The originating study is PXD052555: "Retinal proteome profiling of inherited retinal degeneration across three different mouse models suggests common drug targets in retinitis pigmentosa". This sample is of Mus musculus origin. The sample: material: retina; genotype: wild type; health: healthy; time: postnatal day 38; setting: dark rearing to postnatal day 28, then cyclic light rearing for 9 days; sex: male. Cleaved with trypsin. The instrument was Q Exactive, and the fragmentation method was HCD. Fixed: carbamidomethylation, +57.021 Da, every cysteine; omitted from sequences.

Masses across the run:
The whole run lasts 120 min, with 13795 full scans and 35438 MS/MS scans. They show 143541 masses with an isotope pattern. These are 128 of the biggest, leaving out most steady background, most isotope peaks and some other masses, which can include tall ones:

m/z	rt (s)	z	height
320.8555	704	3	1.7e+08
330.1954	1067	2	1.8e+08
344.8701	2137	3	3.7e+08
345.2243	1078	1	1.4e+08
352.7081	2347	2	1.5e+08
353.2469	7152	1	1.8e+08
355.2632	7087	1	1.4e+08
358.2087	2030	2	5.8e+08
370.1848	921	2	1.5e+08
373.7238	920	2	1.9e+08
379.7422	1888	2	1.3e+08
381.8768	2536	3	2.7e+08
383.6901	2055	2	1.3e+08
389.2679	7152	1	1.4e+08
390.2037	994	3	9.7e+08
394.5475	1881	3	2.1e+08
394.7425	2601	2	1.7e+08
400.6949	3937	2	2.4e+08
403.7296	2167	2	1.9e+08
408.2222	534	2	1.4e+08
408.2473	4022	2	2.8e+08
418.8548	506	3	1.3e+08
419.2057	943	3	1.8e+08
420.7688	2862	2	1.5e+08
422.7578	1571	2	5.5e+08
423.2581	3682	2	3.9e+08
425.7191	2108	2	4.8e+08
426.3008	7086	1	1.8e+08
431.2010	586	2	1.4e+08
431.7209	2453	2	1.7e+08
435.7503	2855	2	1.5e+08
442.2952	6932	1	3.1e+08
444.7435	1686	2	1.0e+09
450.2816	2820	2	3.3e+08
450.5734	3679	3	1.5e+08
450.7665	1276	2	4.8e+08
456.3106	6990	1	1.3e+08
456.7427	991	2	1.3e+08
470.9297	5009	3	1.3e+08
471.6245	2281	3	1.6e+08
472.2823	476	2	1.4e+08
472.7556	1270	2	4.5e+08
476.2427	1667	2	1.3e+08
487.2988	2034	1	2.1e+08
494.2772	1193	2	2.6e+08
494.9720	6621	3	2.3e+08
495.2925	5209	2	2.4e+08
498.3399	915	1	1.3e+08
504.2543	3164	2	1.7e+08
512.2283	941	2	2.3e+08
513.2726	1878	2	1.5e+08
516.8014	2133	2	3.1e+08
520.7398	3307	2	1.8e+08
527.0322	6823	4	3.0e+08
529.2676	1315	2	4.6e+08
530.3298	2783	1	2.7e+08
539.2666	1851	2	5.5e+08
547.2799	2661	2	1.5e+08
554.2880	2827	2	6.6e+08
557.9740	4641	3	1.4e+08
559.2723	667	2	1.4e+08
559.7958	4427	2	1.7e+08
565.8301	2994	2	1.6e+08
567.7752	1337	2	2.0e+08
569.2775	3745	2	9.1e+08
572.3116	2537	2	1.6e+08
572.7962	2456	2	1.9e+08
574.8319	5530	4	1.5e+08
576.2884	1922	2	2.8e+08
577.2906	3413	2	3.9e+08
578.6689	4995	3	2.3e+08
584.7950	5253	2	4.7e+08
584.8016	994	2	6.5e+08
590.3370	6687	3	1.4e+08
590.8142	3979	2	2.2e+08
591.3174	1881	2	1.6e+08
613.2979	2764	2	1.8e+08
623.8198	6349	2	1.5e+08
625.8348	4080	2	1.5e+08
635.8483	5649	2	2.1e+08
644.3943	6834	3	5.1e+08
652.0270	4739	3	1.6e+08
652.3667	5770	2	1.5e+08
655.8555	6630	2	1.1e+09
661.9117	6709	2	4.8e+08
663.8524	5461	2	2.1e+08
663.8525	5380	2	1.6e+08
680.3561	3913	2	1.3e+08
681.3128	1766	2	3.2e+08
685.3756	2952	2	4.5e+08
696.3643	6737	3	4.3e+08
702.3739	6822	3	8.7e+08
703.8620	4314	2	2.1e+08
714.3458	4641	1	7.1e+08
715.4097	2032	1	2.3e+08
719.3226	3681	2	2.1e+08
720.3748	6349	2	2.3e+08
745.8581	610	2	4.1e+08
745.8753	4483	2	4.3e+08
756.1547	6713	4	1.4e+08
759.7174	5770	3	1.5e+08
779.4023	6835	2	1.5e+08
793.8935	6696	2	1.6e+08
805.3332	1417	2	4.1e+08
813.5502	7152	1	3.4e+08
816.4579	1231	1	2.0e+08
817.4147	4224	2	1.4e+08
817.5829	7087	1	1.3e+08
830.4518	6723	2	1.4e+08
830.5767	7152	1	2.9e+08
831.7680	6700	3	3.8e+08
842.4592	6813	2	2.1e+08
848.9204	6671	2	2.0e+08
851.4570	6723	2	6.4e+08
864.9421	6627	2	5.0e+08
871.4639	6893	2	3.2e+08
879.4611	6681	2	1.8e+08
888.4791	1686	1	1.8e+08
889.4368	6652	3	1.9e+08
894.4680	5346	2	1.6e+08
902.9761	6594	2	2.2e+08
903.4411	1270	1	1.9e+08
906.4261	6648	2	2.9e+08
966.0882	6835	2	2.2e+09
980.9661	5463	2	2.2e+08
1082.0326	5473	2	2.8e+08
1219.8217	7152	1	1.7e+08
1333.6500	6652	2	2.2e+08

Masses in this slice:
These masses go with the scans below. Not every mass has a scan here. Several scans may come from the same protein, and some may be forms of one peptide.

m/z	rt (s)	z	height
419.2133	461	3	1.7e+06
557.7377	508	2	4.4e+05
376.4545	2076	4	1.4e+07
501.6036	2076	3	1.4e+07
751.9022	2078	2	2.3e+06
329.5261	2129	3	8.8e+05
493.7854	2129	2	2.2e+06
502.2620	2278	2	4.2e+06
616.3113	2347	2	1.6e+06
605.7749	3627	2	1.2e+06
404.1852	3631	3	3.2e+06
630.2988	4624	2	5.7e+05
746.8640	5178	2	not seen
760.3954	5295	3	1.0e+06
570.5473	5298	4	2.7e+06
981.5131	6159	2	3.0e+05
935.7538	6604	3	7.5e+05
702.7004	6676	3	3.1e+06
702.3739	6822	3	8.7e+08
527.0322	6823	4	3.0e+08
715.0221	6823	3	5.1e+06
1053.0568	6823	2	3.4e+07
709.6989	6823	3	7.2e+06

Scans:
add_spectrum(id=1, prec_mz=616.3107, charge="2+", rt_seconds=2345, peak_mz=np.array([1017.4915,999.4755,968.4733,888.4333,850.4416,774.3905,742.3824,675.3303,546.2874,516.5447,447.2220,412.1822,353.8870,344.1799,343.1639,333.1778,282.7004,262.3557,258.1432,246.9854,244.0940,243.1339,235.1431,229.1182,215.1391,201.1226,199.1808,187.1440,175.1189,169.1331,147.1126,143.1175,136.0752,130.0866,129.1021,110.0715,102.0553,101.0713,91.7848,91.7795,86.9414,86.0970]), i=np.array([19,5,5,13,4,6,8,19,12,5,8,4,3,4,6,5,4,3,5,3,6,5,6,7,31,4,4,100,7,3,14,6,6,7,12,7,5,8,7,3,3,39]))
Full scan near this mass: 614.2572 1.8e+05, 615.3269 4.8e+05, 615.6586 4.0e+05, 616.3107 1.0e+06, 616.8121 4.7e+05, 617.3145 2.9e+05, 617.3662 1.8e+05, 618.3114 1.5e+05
Ions assigned:
* 147.11 = y1 +K
* 333.18 = y3 +GE
* 447.22 = y4 +N
* 546.29 = y5 +V
* 675.33 = y6 +E
* 774.39 = y7 +V
* 888.43 = y8 +N
* 1017.49 = y9 +E
* 215.14 = b2 +TL
* 344.18 = b3 +E
* 129.10 = y1-H2O
* 130.09 = y1-NH3
* 258.14 = y2-H2O
* 999.48 = y9-H2O
* 187.14 = a2
* 201.12 = VE-CO internal
* 229.12 = VE internal
* 243.13 = LE internal
* 244.09 = EN internal
* 343.16 = ENV internal
* 86.10 = imm L/I
* 102.06 = imm E
Hits:
- TLENVEVNGEK - confident
Source protein: Peptidyl-prolyl cis-trans isomerase D (Ppid, Q9CR16)

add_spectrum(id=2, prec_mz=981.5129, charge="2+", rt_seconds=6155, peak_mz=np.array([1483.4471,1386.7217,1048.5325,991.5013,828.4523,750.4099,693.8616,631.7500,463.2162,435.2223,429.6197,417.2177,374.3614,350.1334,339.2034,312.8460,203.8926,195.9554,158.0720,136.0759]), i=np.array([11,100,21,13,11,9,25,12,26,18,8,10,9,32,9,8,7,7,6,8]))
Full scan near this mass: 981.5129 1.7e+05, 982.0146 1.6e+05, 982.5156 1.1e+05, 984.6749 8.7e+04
Ions assigned:
* 991.50 = y9
* 1048.53 = y10 +G
* 1386.72 = y13 +PLQ
* 693.86 = y13^2
* 750.41 = y14^2 +I
* 350.13 = b3 +EGY
* 463.22 = b4 +I
* 435.22 = a4
* 339.20 = PLQ internal
* 136.08 = imm Y
Hits:
- EGYIIPLQGPSLTTTESR - fairly confident
Source protein: Lysosomal alpha-glucosidase (Gaa, P70699)

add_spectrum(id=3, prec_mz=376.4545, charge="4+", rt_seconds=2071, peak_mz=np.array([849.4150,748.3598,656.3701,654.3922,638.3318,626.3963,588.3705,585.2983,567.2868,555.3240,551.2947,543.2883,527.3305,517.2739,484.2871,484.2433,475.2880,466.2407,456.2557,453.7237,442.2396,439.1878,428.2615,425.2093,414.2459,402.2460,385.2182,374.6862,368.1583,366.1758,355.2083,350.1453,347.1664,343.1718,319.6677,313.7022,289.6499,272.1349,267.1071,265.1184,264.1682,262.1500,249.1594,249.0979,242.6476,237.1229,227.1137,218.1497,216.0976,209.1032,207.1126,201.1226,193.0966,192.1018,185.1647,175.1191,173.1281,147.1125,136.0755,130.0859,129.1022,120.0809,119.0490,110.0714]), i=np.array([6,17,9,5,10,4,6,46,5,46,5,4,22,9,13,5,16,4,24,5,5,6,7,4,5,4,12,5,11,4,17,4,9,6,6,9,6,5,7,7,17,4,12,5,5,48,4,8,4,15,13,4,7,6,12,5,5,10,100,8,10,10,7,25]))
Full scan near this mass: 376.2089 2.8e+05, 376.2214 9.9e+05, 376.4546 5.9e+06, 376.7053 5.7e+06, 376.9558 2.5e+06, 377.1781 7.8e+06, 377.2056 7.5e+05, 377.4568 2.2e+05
Ions assigned:
* 147.11 = y1 +K
* 218.15 = y2 +A
* 355.21 = y3 +H
* 585.30 = y5 +TE
* 748.36 = y6 +Y
* 374.69 = y6^2
* 849.42 = y7 +T
* 425.21 = y7^2
* 484.29 = b4
* 242.65 = b4^2
* 555.32 = b5 +A
* 654.39 = b6 +V
* 129.10 = y1-H2O
* 130.09 = y1-NH3
* 201.12 = y2-NH3
* 466.24 = y4-H2O
* 567.29 = y5-H2O
* 185.16 = a2
* 527.33 = a5
* 626.40 = a6
* 209.10 = HA internal
* 237.12 = TY-CO internal
* 249.10 = EH-H2O internal
* 265.12 = TY internal
* 267.11 = EH internal
* 272.13 = RD internal
* 343.17 = RDA internal
* 350.15 = TEH-H2O internal
* 368.16 = TEH internal
* 385.22 = IRD internal
* 442.24 = RDAV internal
* 456.26 = IRDA internal
* 110.07 = imm H
* 136.08 = imm Y
Hits:
- VIRDAVTYTEHAK - confident
Source protein: Histone H4 (H4c1, P62806)

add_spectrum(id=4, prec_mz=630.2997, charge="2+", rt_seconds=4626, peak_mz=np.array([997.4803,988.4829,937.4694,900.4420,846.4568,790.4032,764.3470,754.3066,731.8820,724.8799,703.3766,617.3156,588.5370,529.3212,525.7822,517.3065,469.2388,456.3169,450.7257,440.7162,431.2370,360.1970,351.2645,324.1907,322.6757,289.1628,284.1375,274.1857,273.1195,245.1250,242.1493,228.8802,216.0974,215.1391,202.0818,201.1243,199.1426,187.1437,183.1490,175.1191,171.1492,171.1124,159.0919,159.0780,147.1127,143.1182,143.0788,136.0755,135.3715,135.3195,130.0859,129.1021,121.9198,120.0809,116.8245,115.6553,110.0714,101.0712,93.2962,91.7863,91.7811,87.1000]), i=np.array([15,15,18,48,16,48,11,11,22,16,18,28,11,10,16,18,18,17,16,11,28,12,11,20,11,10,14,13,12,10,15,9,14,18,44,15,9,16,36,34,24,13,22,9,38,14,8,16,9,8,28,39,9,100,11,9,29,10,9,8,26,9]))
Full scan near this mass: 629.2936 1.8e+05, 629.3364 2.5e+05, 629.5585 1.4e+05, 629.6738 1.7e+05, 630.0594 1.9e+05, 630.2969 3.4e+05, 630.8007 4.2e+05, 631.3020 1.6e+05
Ions assigned:
* 175.12 = y1 +R
* 289.16 = y3 +GG
* 360.20 = y4 +A
* 431.24 = y5 +A
* 617.32 = y6 +W
* 900.44 = y8 +PW
* 450.73 = y8^2
* 202.08 = b3 +SGG
* 273.12 = b4 +A
* 245.13 = a4
* 216.10 = GAS internal
* 159.09 = imm W
Hits:
- SGGASPWWAAGGR - confident
Source protein: NAD(+) hydrolase SARM1 (Sarm1, Q6PDS3)

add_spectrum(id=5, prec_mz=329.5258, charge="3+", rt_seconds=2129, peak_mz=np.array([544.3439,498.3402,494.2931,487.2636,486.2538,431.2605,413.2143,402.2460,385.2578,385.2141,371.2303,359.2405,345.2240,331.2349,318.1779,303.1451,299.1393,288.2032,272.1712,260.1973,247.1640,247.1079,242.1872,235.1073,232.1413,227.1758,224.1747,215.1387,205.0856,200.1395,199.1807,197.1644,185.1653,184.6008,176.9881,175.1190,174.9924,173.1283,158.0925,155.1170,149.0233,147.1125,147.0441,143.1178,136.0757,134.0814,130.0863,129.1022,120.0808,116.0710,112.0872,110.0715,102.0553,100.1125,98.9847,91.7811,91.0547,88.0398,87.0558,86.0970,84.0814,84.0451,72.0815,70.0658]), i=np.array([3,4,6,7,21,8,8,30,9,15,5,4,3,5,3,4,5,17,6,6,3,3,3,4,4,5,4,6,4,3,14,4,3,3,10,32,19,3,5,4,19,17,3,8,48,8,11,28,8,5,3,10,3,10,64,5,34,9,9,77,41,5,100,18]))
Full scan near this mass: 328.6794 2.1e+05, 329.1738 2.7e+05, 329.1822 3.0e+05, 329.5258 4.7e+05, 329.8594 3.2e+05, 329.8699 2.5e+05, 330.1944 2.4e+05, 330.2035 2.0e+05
Ions assigned:
* 175.12 = y1 +R
* 288.20 = y2 +I
* 402.25 = y3 +N
* 242.19 = b2 +KL
* 371.23 = b3 +E
* 486.25 = b4 +D
* 158.09 = y1-NH3
* 385.21 = y3-NH3
* 224.17 = b2-H2O
* 72.08 = imm V
* 84.05 = imm E-H2O
* 84.08 = imm K-NH3
* 86.10 = imm L/I
* 87.06 = imm N
* 88.04 = imm D
* 102.06 = imm E
* 112.09 = imm R-NH3
Hits:
- KLEDVNIR - confident
Source protein: a variant or close relative of Tumor protein D52 (Tpd52, Q62393)

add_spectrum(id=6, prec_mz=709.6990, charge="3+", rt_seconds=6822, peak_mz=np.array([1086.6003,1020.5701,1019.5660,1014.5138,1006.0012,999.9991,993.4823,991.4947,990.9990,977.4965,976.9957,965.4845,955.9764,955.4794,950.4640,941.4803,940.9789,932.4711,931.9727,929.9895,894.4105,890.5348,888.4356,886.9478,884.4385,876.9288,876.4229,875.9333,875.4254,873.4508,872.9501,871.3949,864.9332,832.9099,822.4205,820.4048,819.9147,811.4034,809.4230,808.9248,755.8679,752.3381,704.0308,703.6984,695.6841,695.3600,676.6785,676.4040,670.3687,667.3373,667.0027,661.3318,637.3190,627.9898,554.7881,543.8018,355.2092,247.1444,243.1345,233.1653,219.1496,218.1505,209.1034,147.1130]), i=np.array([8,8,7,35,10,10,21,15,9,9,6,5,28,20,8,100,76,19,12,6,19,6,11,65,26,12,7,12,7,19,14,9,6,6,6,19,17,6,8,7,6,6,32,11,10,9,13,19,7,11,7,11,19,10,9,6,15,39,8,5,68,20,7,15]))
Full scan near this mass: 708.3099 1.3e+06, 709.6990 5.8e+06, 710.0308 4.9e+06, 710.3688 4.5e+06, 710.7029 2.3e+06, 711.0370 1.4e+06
Relative to scan 3, the neutral mass is about 624.29 Da heavier. Shared peaks include scan 3's y1, y2 and y3.
Ions assigned:
* 147.11 = y1 +K
* 218.15 = y2 +A
* 355.21 = y3 +H
* 871.39 = y7
* 819.91 = y14^2
* 884.44 = y15^2 +E
* 940.98 = y16^2 +L
* 1014.51 = y17^2 +F
* 676.68 = y17^3
* 247.14 = b2 +VF
* 1086.60 = b9
* 543.80 = b9^2
* 886.95 = b15^2
* 955.48 = b16^2 +H
* 991.00 = b17^2 +A
* 752.34 = y6-H2O
* 811.40 = y14-NH3^2
* 875.43 = y15-H2O^2
* 931.97 = y16-H2O^2
* 932.47 = y16-NH3^2
* 1006.00 = y17-NH3^2
* 670.37 = b12-H2O^2
* 219.15 = a2
* 703.70 = precursor-H2O^3
* 704.03 = precursor-NH3^3
* 209.10 = HA internal
* 243.13 = LE internal
* 875.93 = y15-H2O^2 13C
* 941.48 = y16^2 13C
* 955.98 = b16^2 13C
* 991.49 = b17^2 13C
Hits:
- VFLENVIRDAVTYTEHAK with a sodium ion in place of a proton (+21.982 Da); the site is not settled - fairly confident
Source protein: Histone H4 (H4c1, P62806)

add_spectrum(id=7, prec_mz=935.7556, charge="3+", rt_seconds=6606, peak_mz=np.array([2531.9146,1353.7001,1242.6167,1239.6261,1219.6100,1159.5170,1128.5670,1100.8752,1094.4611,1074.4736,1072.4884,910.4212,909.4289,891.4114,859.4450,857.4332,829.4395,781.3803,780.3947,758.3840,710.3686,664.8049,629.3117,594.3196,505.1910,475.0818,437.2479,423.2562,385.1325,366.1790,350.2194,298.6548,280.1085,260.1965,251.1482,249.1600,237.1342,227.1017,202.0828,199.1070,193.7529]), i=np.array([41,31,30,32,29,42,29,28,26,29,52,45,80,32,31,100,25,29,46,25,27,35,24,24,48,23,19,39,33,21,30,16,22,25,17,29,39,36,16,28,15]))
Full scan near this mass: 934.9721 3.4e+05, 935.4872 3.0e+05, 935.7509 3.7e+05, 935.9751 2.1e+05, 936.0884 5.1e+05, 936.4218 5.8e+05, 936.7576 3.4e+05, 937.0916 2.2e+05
Ions assigned:
* 260.20 = y2 +IK
* 423.26 = y3 +Y
* 594.32 = y5 +GN
* 780.39 = y7 +DA
* 909.43 = y8 +E
* 1072.49 = y9 +Y
* 1159.52 = y10 +S
* 237.13 = b2 +VH
* 350.22 = b3 +L
* 437.25 = b4 +S
* 710.37 = b6 +IC
* 857.43 = b7 +F
* 891.41 = y8-H2O
* 829.44 = a7
* 199.11 = PE-CO internal
* 202.08 = NS internal
* 227.10 = PE internal
* 251.15 = HL internal
* 505.19 = PEYD internal
Hits:
- VHLSICFPEYDGNNSYEDAGNYIK - confident
Source protein: Guanine nucleotide-binding protein G(t) subunit alpha-2 (Gnat2, P50149)

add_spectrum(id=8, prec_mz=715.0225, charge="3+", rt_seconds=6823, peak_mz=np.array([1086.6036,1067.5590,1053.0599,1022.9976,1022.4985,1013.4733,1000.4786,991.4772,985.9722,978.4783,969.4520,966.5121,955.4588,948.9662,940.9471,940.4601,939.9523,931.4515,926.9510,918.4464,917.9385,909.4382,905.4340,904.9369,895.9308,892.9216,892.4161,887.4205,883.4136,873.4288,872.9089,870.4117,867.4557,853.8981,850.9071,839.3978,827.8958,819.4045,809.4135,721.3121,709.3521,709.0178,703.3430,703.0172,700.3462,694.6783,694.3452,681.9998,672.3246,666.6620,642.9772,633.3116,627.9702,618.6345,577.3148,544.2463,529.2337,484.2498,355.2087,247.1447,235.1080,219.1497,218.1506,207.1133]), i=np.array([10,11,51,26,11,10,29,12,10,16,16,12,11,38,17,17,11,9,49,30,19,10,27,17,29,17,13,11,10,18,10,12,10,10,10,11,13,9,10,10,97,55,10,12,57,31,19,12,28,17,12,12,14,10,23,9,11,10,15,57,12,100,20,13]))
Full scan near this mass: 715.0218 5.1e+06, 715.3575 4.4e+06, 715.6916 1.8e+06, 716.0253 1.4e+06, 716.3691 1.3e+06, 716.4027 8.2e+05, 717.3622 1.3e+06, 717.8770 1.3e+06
Ions assigned: no assignments
Hits: unidentified

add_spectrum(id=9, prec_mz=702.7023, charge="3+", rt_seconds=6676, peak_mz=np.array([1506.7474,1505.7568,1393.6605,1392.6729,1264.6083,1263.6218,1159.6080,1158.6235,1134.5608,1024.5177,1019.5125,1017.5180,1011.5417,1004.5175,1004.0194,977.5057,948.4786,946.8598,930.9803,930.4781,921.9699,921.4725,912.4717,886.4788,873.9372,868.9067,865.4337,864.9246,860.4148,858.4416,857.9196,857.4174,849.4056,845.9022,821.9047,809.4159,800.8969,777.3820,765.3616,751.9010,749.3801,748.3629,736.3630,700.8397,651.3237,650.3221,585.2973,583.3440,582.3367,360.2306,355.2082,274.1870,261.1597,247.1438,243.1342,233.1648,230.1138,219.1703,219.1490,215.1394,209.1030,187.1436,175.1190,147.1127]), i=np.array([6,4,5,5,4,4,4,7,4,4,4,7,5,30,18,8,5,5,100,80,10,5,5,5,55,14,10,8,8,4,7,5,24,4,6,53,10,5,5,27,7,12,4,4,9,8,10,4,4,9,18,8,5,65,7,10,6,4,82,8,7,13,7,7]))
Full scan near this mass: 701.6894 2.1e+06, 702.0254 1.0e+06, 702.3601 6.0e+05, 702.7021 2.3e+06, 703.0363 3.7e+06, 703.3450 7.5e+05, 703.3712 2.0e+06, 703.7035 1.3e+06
Compared with scan 6, this peptide measures about 20.99 Da lighter. Shared peaks include scan 6's b2, y1 and y3. Moved by the same mass, divided by the ion's charge: scan 6's y14^2 to 809.42, y15^2 to 873.94, y16^2 to 930.48, y17^2 to 1004.02.
Ions assigned:
* 147.11 = y1 +K
* 355.21 = y3 +HA
* 585.30 = y5 +TE
* 748.36 = y6 +Y
* 849.41 = y7 +T
* 948.48 = y8 +V
* 1019.51 = y9 +A
* 751.90 = y13^2
* 809.42 = y14^2 +N[Deamidated]
* 873.94 = y15^2 +E
* 930.48 = y16^2 +L
* 1004.02 = y17^2 +F
* 247.14 = b2 +VF
* 360.23 = b3 +L
* 1158.62 = b10
* 800.90 = y14-NH3^2
* 864.92 = y15-H2O^2
* 921.47 = y16-H2O^2
* 921.97 = y16-NH3^2
* 219.15 = a2
* 209.10 = HA internal
* 215.14 = LE-CO internal
* 233.16 = FL-CO internal
* 243.13 = LE internal
* 261.16 = FL internal
* 865.43 = y15-H2O^2 13C
* 930.98 = y16^2 13C
* 1004.52 = y17^2 13C
Hits:
- VFLEN[Deamidated]VIRDAVTYTEHAK - confident
Source protein: Histone H4 (H4c1, P62806)

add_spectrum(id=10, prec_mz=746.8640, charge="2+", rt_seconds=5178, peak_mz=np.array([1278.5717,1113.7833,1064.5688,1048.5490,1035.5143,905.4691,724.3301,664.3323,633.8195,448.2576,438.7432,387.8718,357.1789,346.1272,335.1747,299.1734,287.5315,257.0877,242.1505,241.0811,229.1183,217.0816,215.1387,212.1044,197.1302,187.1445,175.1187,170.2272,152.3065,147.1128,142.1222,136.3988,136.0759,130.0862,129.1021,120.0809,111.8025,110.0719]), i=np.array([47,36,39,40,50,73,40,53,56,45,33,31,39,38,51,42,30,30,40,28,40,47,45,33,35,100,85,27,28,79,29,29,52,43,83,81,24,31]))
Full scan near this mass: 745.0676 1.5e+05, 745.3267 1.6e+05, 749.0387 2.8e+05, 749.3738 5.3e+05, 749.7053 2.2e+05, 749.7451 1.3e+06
Ions assigned:
* 147.11 = y1 +K
* 335.17 = y3 +GM
* 448.26 = y4 +L
* 664.33 = y6 +TD
* 905.47 = y8 +LQ
* 215.14 = b2 +LT
* 129.10 = y1-H2O
* 130.09 = y1-NH3
* 197.13 = b2-H2O
* 187.14 = a2
Hits:
- LTDEELQTDLGMK - confident
Source protein: NAD(+) hydrolase SARM1 (Sarm1, Q6PDS3)

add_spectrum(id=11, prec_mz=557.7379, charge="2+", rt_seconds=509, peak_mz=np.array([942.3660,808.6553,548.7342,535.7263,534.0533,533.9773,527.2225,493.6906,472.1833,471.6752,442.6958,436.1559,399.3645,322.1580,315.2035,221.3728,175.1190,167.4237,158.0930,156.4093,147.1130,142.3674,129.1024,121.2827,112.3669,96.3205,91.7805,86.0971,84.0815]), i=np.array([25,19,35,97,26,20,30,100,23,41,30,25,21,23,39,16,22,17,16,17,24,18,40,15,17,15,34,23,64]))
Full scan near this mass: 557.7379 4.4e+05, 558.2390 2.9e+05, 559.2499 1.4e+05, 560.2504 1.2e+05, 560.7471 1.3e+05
Ions assigned: no assignments
Hits: no reliable match

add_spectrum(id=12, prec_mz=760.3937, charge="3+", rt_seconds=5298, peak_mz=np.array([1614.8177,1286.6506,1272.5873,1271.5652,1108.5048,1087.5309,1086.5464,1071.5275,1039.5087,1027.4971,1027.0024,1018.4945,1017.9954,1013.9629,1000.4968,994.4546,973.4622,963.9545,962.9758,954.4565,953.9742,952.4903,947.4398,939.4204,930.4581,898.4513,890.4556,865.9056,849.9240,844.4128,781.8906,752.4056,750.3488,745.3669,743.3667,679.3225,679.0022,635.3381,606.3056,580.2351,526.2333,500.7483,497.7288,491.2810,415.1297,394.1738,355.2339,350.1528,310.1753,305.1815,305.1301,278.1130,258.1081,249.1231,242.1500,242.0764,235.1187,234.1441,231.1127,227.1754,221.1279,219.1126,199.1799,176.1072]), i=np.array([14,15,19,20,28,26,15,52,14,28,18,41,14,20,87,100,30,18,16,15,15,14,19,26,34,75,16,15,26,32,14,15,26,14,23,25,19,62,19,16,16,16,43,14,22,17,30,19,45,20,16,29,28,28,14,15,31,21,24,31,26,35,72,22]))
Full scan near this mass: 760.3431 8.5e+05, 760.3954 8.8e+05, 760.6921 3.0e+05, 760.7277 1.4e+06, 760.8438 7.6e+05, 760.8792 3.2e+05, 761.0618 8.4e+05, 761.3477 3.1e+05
Ions assigned:
* 234.14 = y2 +SK
* 305.18 = y3 +A
* 491.28 = y5 +SV
* 606.31 = y6 +D
* 743.37 = y7 +H
* 844.41 = y8 +T
* 973.46 = y9 +E
* 1086.55 = y10 +L
* 1286.65 = y12 +SL
* 849.92 = y15^2 +HFQ
* 898.45 = y16^2 +P
* 962.98 = y17^2 +E
* 1027.00 = y18^2 +Q
* 227.18 = b2 +IL
* 355.23 = b3 +Q
* 953.97 = y17-H2O^2
* 954.46 = y17-NH3^2
* 1018.00 = y18-H2O^2
* 1018.49 = y18-NH3^2
* 199.18 = a2
* 1027.50 = y18^2 13C
Hits:
- ILQEPHFQSLLETHDSVASK - confident
Source protein: MAGUK p55 subfamily member 2 (Mpp2, Q9WV34)

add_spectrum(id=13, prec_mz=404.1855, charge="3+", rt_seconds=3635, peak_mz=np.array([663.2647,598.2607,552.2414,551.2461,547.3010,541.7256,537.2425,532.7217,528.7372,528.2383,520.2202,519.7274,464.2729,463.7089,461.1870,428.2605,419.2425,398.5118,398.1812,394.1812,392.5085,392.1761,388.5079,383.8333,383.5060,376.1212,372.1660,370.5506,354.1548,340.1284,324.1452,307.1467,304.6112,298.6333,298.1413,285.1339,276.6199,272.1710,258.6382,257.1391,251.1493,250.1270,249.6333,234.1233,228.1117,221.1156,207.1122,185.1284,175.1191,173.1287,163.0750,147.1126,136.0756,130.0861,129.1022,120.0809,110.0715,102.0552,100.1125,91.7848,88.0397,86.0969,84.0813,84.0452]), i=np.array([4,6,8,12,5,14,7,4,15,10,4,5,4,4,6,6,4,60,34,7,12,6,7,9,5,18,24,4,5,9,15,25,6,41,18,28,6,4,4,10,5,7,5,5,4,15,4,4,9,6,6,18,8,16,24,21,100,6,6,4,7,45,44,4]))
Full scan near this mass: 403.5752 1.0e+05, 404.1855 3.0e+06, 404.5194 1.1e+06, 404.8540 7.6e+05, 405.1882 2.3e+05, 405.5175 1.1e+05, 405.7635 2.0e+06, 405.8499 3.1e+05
Ions assigned:
* 147.11 = y1 +K
* 307.15 = y5^2
* 463.71 = y8^2 +SPE
* 537.24 = y9^2 +F
* 285.13 = b2 +HF
* 372.17 = b3 +S
* 598.26 = b5 +PE
* 376.12 = b6^2 +D[Cation:Ca]
* 532.72 = b9^2 +LTV
* 129.10 = y1-H2O
* 130.09 = y1-NH3
* 298.14 = y5-H2O^2
* 298.63 = y5-NH3^2
* 528.24 = y9-H2O^2
* 354.15 = b3-H2O
* 257.14 = a2
* 398.18 = precursor-H2O^3
* 398.51 = precursor-NH3^3
* 84.05 = imm E-H2O
* 84.08 = imm K-NH3
* 86.10 = imm L/I
* 102.06 = imm E
* 110.07 = imm H
* 120.08 = imm F
Hits:
- HFSPEDLTVK with a calcium ion in place of two protons (+37.947 Da) (unlocalised) - fairly confident
Source protein: Alpha-crystallin A chain (Cryaa, P24622)

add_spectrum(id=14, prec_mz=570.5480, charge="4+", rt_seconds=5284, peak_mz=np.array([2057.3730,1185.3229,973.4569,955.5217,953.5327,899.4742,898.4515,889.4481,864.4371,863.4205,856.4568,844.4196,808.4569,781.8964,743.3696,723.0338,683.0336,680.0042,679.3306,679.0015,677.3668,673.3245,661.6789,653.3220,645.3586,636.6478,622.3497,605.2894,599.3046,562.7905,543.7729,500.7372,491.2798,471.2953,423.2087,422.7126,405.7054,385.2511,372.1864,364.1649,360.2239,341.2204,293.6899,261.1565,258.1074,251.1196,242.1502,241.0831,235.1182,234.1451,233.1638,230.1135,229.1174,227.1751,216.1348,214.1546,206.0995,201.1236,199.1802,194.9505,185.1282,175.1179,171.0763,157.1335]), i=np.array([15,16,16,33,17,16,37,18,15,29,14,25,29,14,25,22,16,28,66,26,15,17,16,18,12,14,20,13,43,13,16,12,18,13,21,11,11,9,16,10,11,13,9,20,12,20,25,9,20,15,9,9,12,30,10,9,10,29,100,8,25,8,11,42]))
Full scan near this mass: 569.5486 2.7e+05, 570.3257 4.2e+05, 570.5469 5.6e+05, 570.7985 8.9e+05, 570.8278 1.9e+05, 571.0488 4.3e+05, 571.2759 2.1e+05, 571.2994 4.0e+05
The same neutral mass as scan 12, in a different charge state and at about the same time. Shared peaks include scan 12's b2, y2, y5, y7, y8, y9 and y16^2.
Ions assigned:
* 234.15 = y2 +SK
* 491.28 = y5 +SVA
* 743.37 = y7 +HD
* 372.19 = y7^2
* 844.42 = y8 +T
* 422.71 = y8^2
* 973.46 = y9 +E
* 543.77 = y10^2 +L
* 898.45 = y16^2
* 599.30 = y16^3
* 227.18 = b2 +IL
* 216.13 = y2-H2O
* 889.45 = y16-H2O^2
* 645.36 = b11-NH3^2
* 199.18 = a2
Hits:
- ILQEPHFQSLLETHDSVASK - fairly confident
Source protein: MAGUK p55 subfamily member 2 (Mpp2, Q9WV34)

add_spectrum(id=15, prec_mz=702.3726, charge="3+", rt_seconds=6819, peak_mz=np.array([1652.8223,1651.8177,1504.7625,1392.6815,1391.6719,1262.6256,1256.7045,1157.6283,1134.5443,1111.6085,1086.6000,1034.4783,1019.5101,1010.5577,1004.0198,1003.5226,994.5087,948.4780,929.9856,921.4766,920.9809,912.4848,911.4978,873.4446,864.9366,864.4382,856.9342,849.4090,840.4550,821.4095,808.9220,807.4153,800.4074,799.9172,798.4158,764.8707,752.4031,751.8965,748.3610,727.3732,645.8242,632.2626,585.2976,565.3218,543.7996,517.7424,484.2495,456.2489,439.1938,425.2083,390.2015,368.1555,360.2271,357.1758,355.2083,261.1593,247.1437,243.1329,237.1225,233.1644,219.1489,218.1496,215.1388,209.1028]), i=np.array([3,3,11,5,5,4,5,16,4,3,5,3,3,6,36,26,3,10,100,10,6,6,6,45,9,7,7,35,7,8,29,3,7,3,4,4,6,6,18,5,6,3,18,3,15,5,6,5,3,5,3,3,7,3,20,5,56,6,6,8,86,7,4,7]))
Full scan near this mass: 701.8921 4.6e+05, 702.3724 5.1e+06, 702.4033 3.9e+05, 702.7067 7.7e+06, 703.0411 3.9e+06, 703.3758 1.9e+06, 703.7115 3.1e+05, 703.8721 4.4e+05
Relative to scan 9, the neutral mass is about 0.99 Da lighter. Shared peaks include that scan's b3, y3, y5, y6, y7, y8, y9 and y13^2. Shifted by that mass, divided by the ion's charge: that scan's b10 to 1157.63, y14^2 to 808.92, y15^2 to 873.44, y16^2 to 929.99, y17^2 to 1003.52.
Ions assigned:
* 218.15 = y2 +AK
* 355.21 = y3 +H
* 484.25 = y4 +E
* 585.30 = y5 +T
* 748.36 = y6 +Y
* 849.41 = y7 +T
* 425.21 = y7^2
* 948.48 = y8 +V
* 1019.51 = y9 +A
* 1134.54 = y10 +D
* 645.82 = y11^2 +R
* 751.90 = y13^2 +VI
* 808.92 = y14^2 +N
* 873.44 = y15^2 +E
* 929.99 = y16^2 +L
* 1003.52 = y17^2 +F
* 247.14 = b2 +VF
* 360.23 = b3 +L
* 1086.60 = b9
* 543.80 = b9^2
* 1157.63 = b10 +A
* 1256.70 = b11 +V
* 799.92 = y14-H2O^2
* 800.41 = y14-NH3^2
* 864.44 = y15-H2O^2
* 864.94 = y15-NH3^2
* 920.98 = y16-H2O^2
* 921.48 = y16-NH3^2
* 994.51 = y17-H2O^2
* 219.15 = a2
* 209.10 = HA internal
* 215.14 = LE-CO internal
* 233.16 = FL-CO internal
* 243.13 = LE internal
* 261.16 = FL internal
* 357.18 = LEN internal
* 368.16 = TEH internal
* 390.20 = FLE internal
* 439.19 = TEHA internal
* 752.40 = y13^2 13C
* 1004.02 = y17^2 13C
Hits:
- VFLENVIRDAVTYTEHAK - confident
Source protein: Histone H4 (H4c1, P62806)

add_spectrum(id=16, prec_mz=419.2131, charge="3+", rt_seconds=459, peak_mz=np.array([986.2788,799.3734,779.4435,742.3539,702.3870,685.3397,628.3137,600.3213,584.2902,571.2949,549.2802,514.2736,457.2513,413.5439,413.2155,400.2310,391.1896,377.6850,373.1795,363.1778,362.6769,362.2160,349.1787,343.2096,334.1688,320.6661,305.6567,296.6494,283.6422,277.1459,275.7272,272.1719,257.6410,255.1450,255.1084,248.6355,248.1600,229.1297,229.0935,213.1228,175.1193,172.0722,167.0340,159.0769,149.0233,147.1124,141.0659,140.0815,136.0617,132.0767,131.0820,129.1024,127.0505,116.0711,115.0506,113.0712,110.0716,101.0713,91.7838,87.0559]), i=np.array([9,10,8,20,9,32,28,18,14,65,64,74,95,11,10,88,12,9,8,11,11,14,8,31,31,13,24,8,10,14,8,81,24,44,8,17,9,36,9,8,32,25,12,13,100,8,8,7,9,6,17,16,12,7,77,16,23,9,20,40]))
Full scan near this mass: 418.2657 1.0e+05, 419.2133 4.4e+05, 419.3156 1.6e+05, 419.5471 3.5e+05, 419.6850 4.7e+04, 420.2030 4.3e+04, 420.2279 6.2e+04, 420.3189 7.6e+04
Ions assigned: no assignments
Hits: none found

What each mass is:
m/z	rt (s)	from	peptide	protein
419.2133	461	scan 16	unlabelled	-
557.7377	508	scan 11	unlabelled	-
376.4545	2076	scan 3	VIRDAVTYTEHAK	H4c1
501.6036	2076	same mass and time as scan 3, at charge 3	VIRDAVTYTEHAK	H4c1
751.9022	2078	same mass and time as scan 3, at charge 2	VIRDAVTYTEHAK	H4c1
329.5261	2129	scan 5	KLEDVNIR	a variant or close relative of Tpd52
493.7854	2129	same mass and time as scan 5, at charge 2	KLEDVNIR	a variant or close relative of Tpd52
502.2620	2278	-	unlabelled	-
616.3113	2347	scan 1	TLENVEVNGEK	Ppid
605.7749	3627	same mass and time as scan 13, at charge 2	HFSPEDLTVK, carrying a calcium ion in place of two protons (+37.947 Da) at an undetermined site	Cryaa
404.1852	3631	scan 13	HFSPEDLTVK plus a calcium ion in place of two protons (+37.947 Da), site not determined	Cryaa
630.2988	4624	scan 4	SGGASPWWAAGGR	Sarm1
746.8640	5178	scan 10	LTDEELQTDLGMK	Sarm1
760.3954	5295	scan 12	ILQEPHFQSLLETHDSVASK	Mpp2
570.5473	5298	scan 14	ILQEPHFQSLLETHDSVASK	Mpp2
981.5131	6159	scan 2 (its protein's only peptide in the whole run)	EGYIIPLQGPSLTTTESR	Gaa (rests on one peptide)
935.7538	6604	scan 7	VHLSICFPEYDGNNSYEDAGNYIK	Gnat2
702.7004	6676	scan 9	VFLEN[Deamidated]VIRDAVTYTEHAK	H4c1
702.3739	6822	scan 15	VFLENVIRDAVTYTEHAK	H4c1
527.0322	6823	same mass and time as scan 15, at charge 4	VFLENVIRDAVTYTEHAK	H4c1
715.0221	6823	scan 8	unlabelled	-
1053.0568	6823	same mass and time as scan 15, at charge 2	VFLENVIRDAVTYTEHAK	H4c1
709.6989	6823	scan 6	VFLENVIRDAVTYTEHAK plus a sodium ion in place of a proton (+21.982 Da), site not determined	H4c1

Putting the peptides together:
- Scans 3, 6, 9 and 15: 2 peptides of Histone H4 (H4c1, P62806). These scans cover residues 61-78 of its 103 residues.
- Scans 4 and 10: 2 peptides of NAD(+) hydrolase SARM1 (Sarm1, Q6PDS3). These scans cover residues 36-48 and 446-458 of its 724 residues.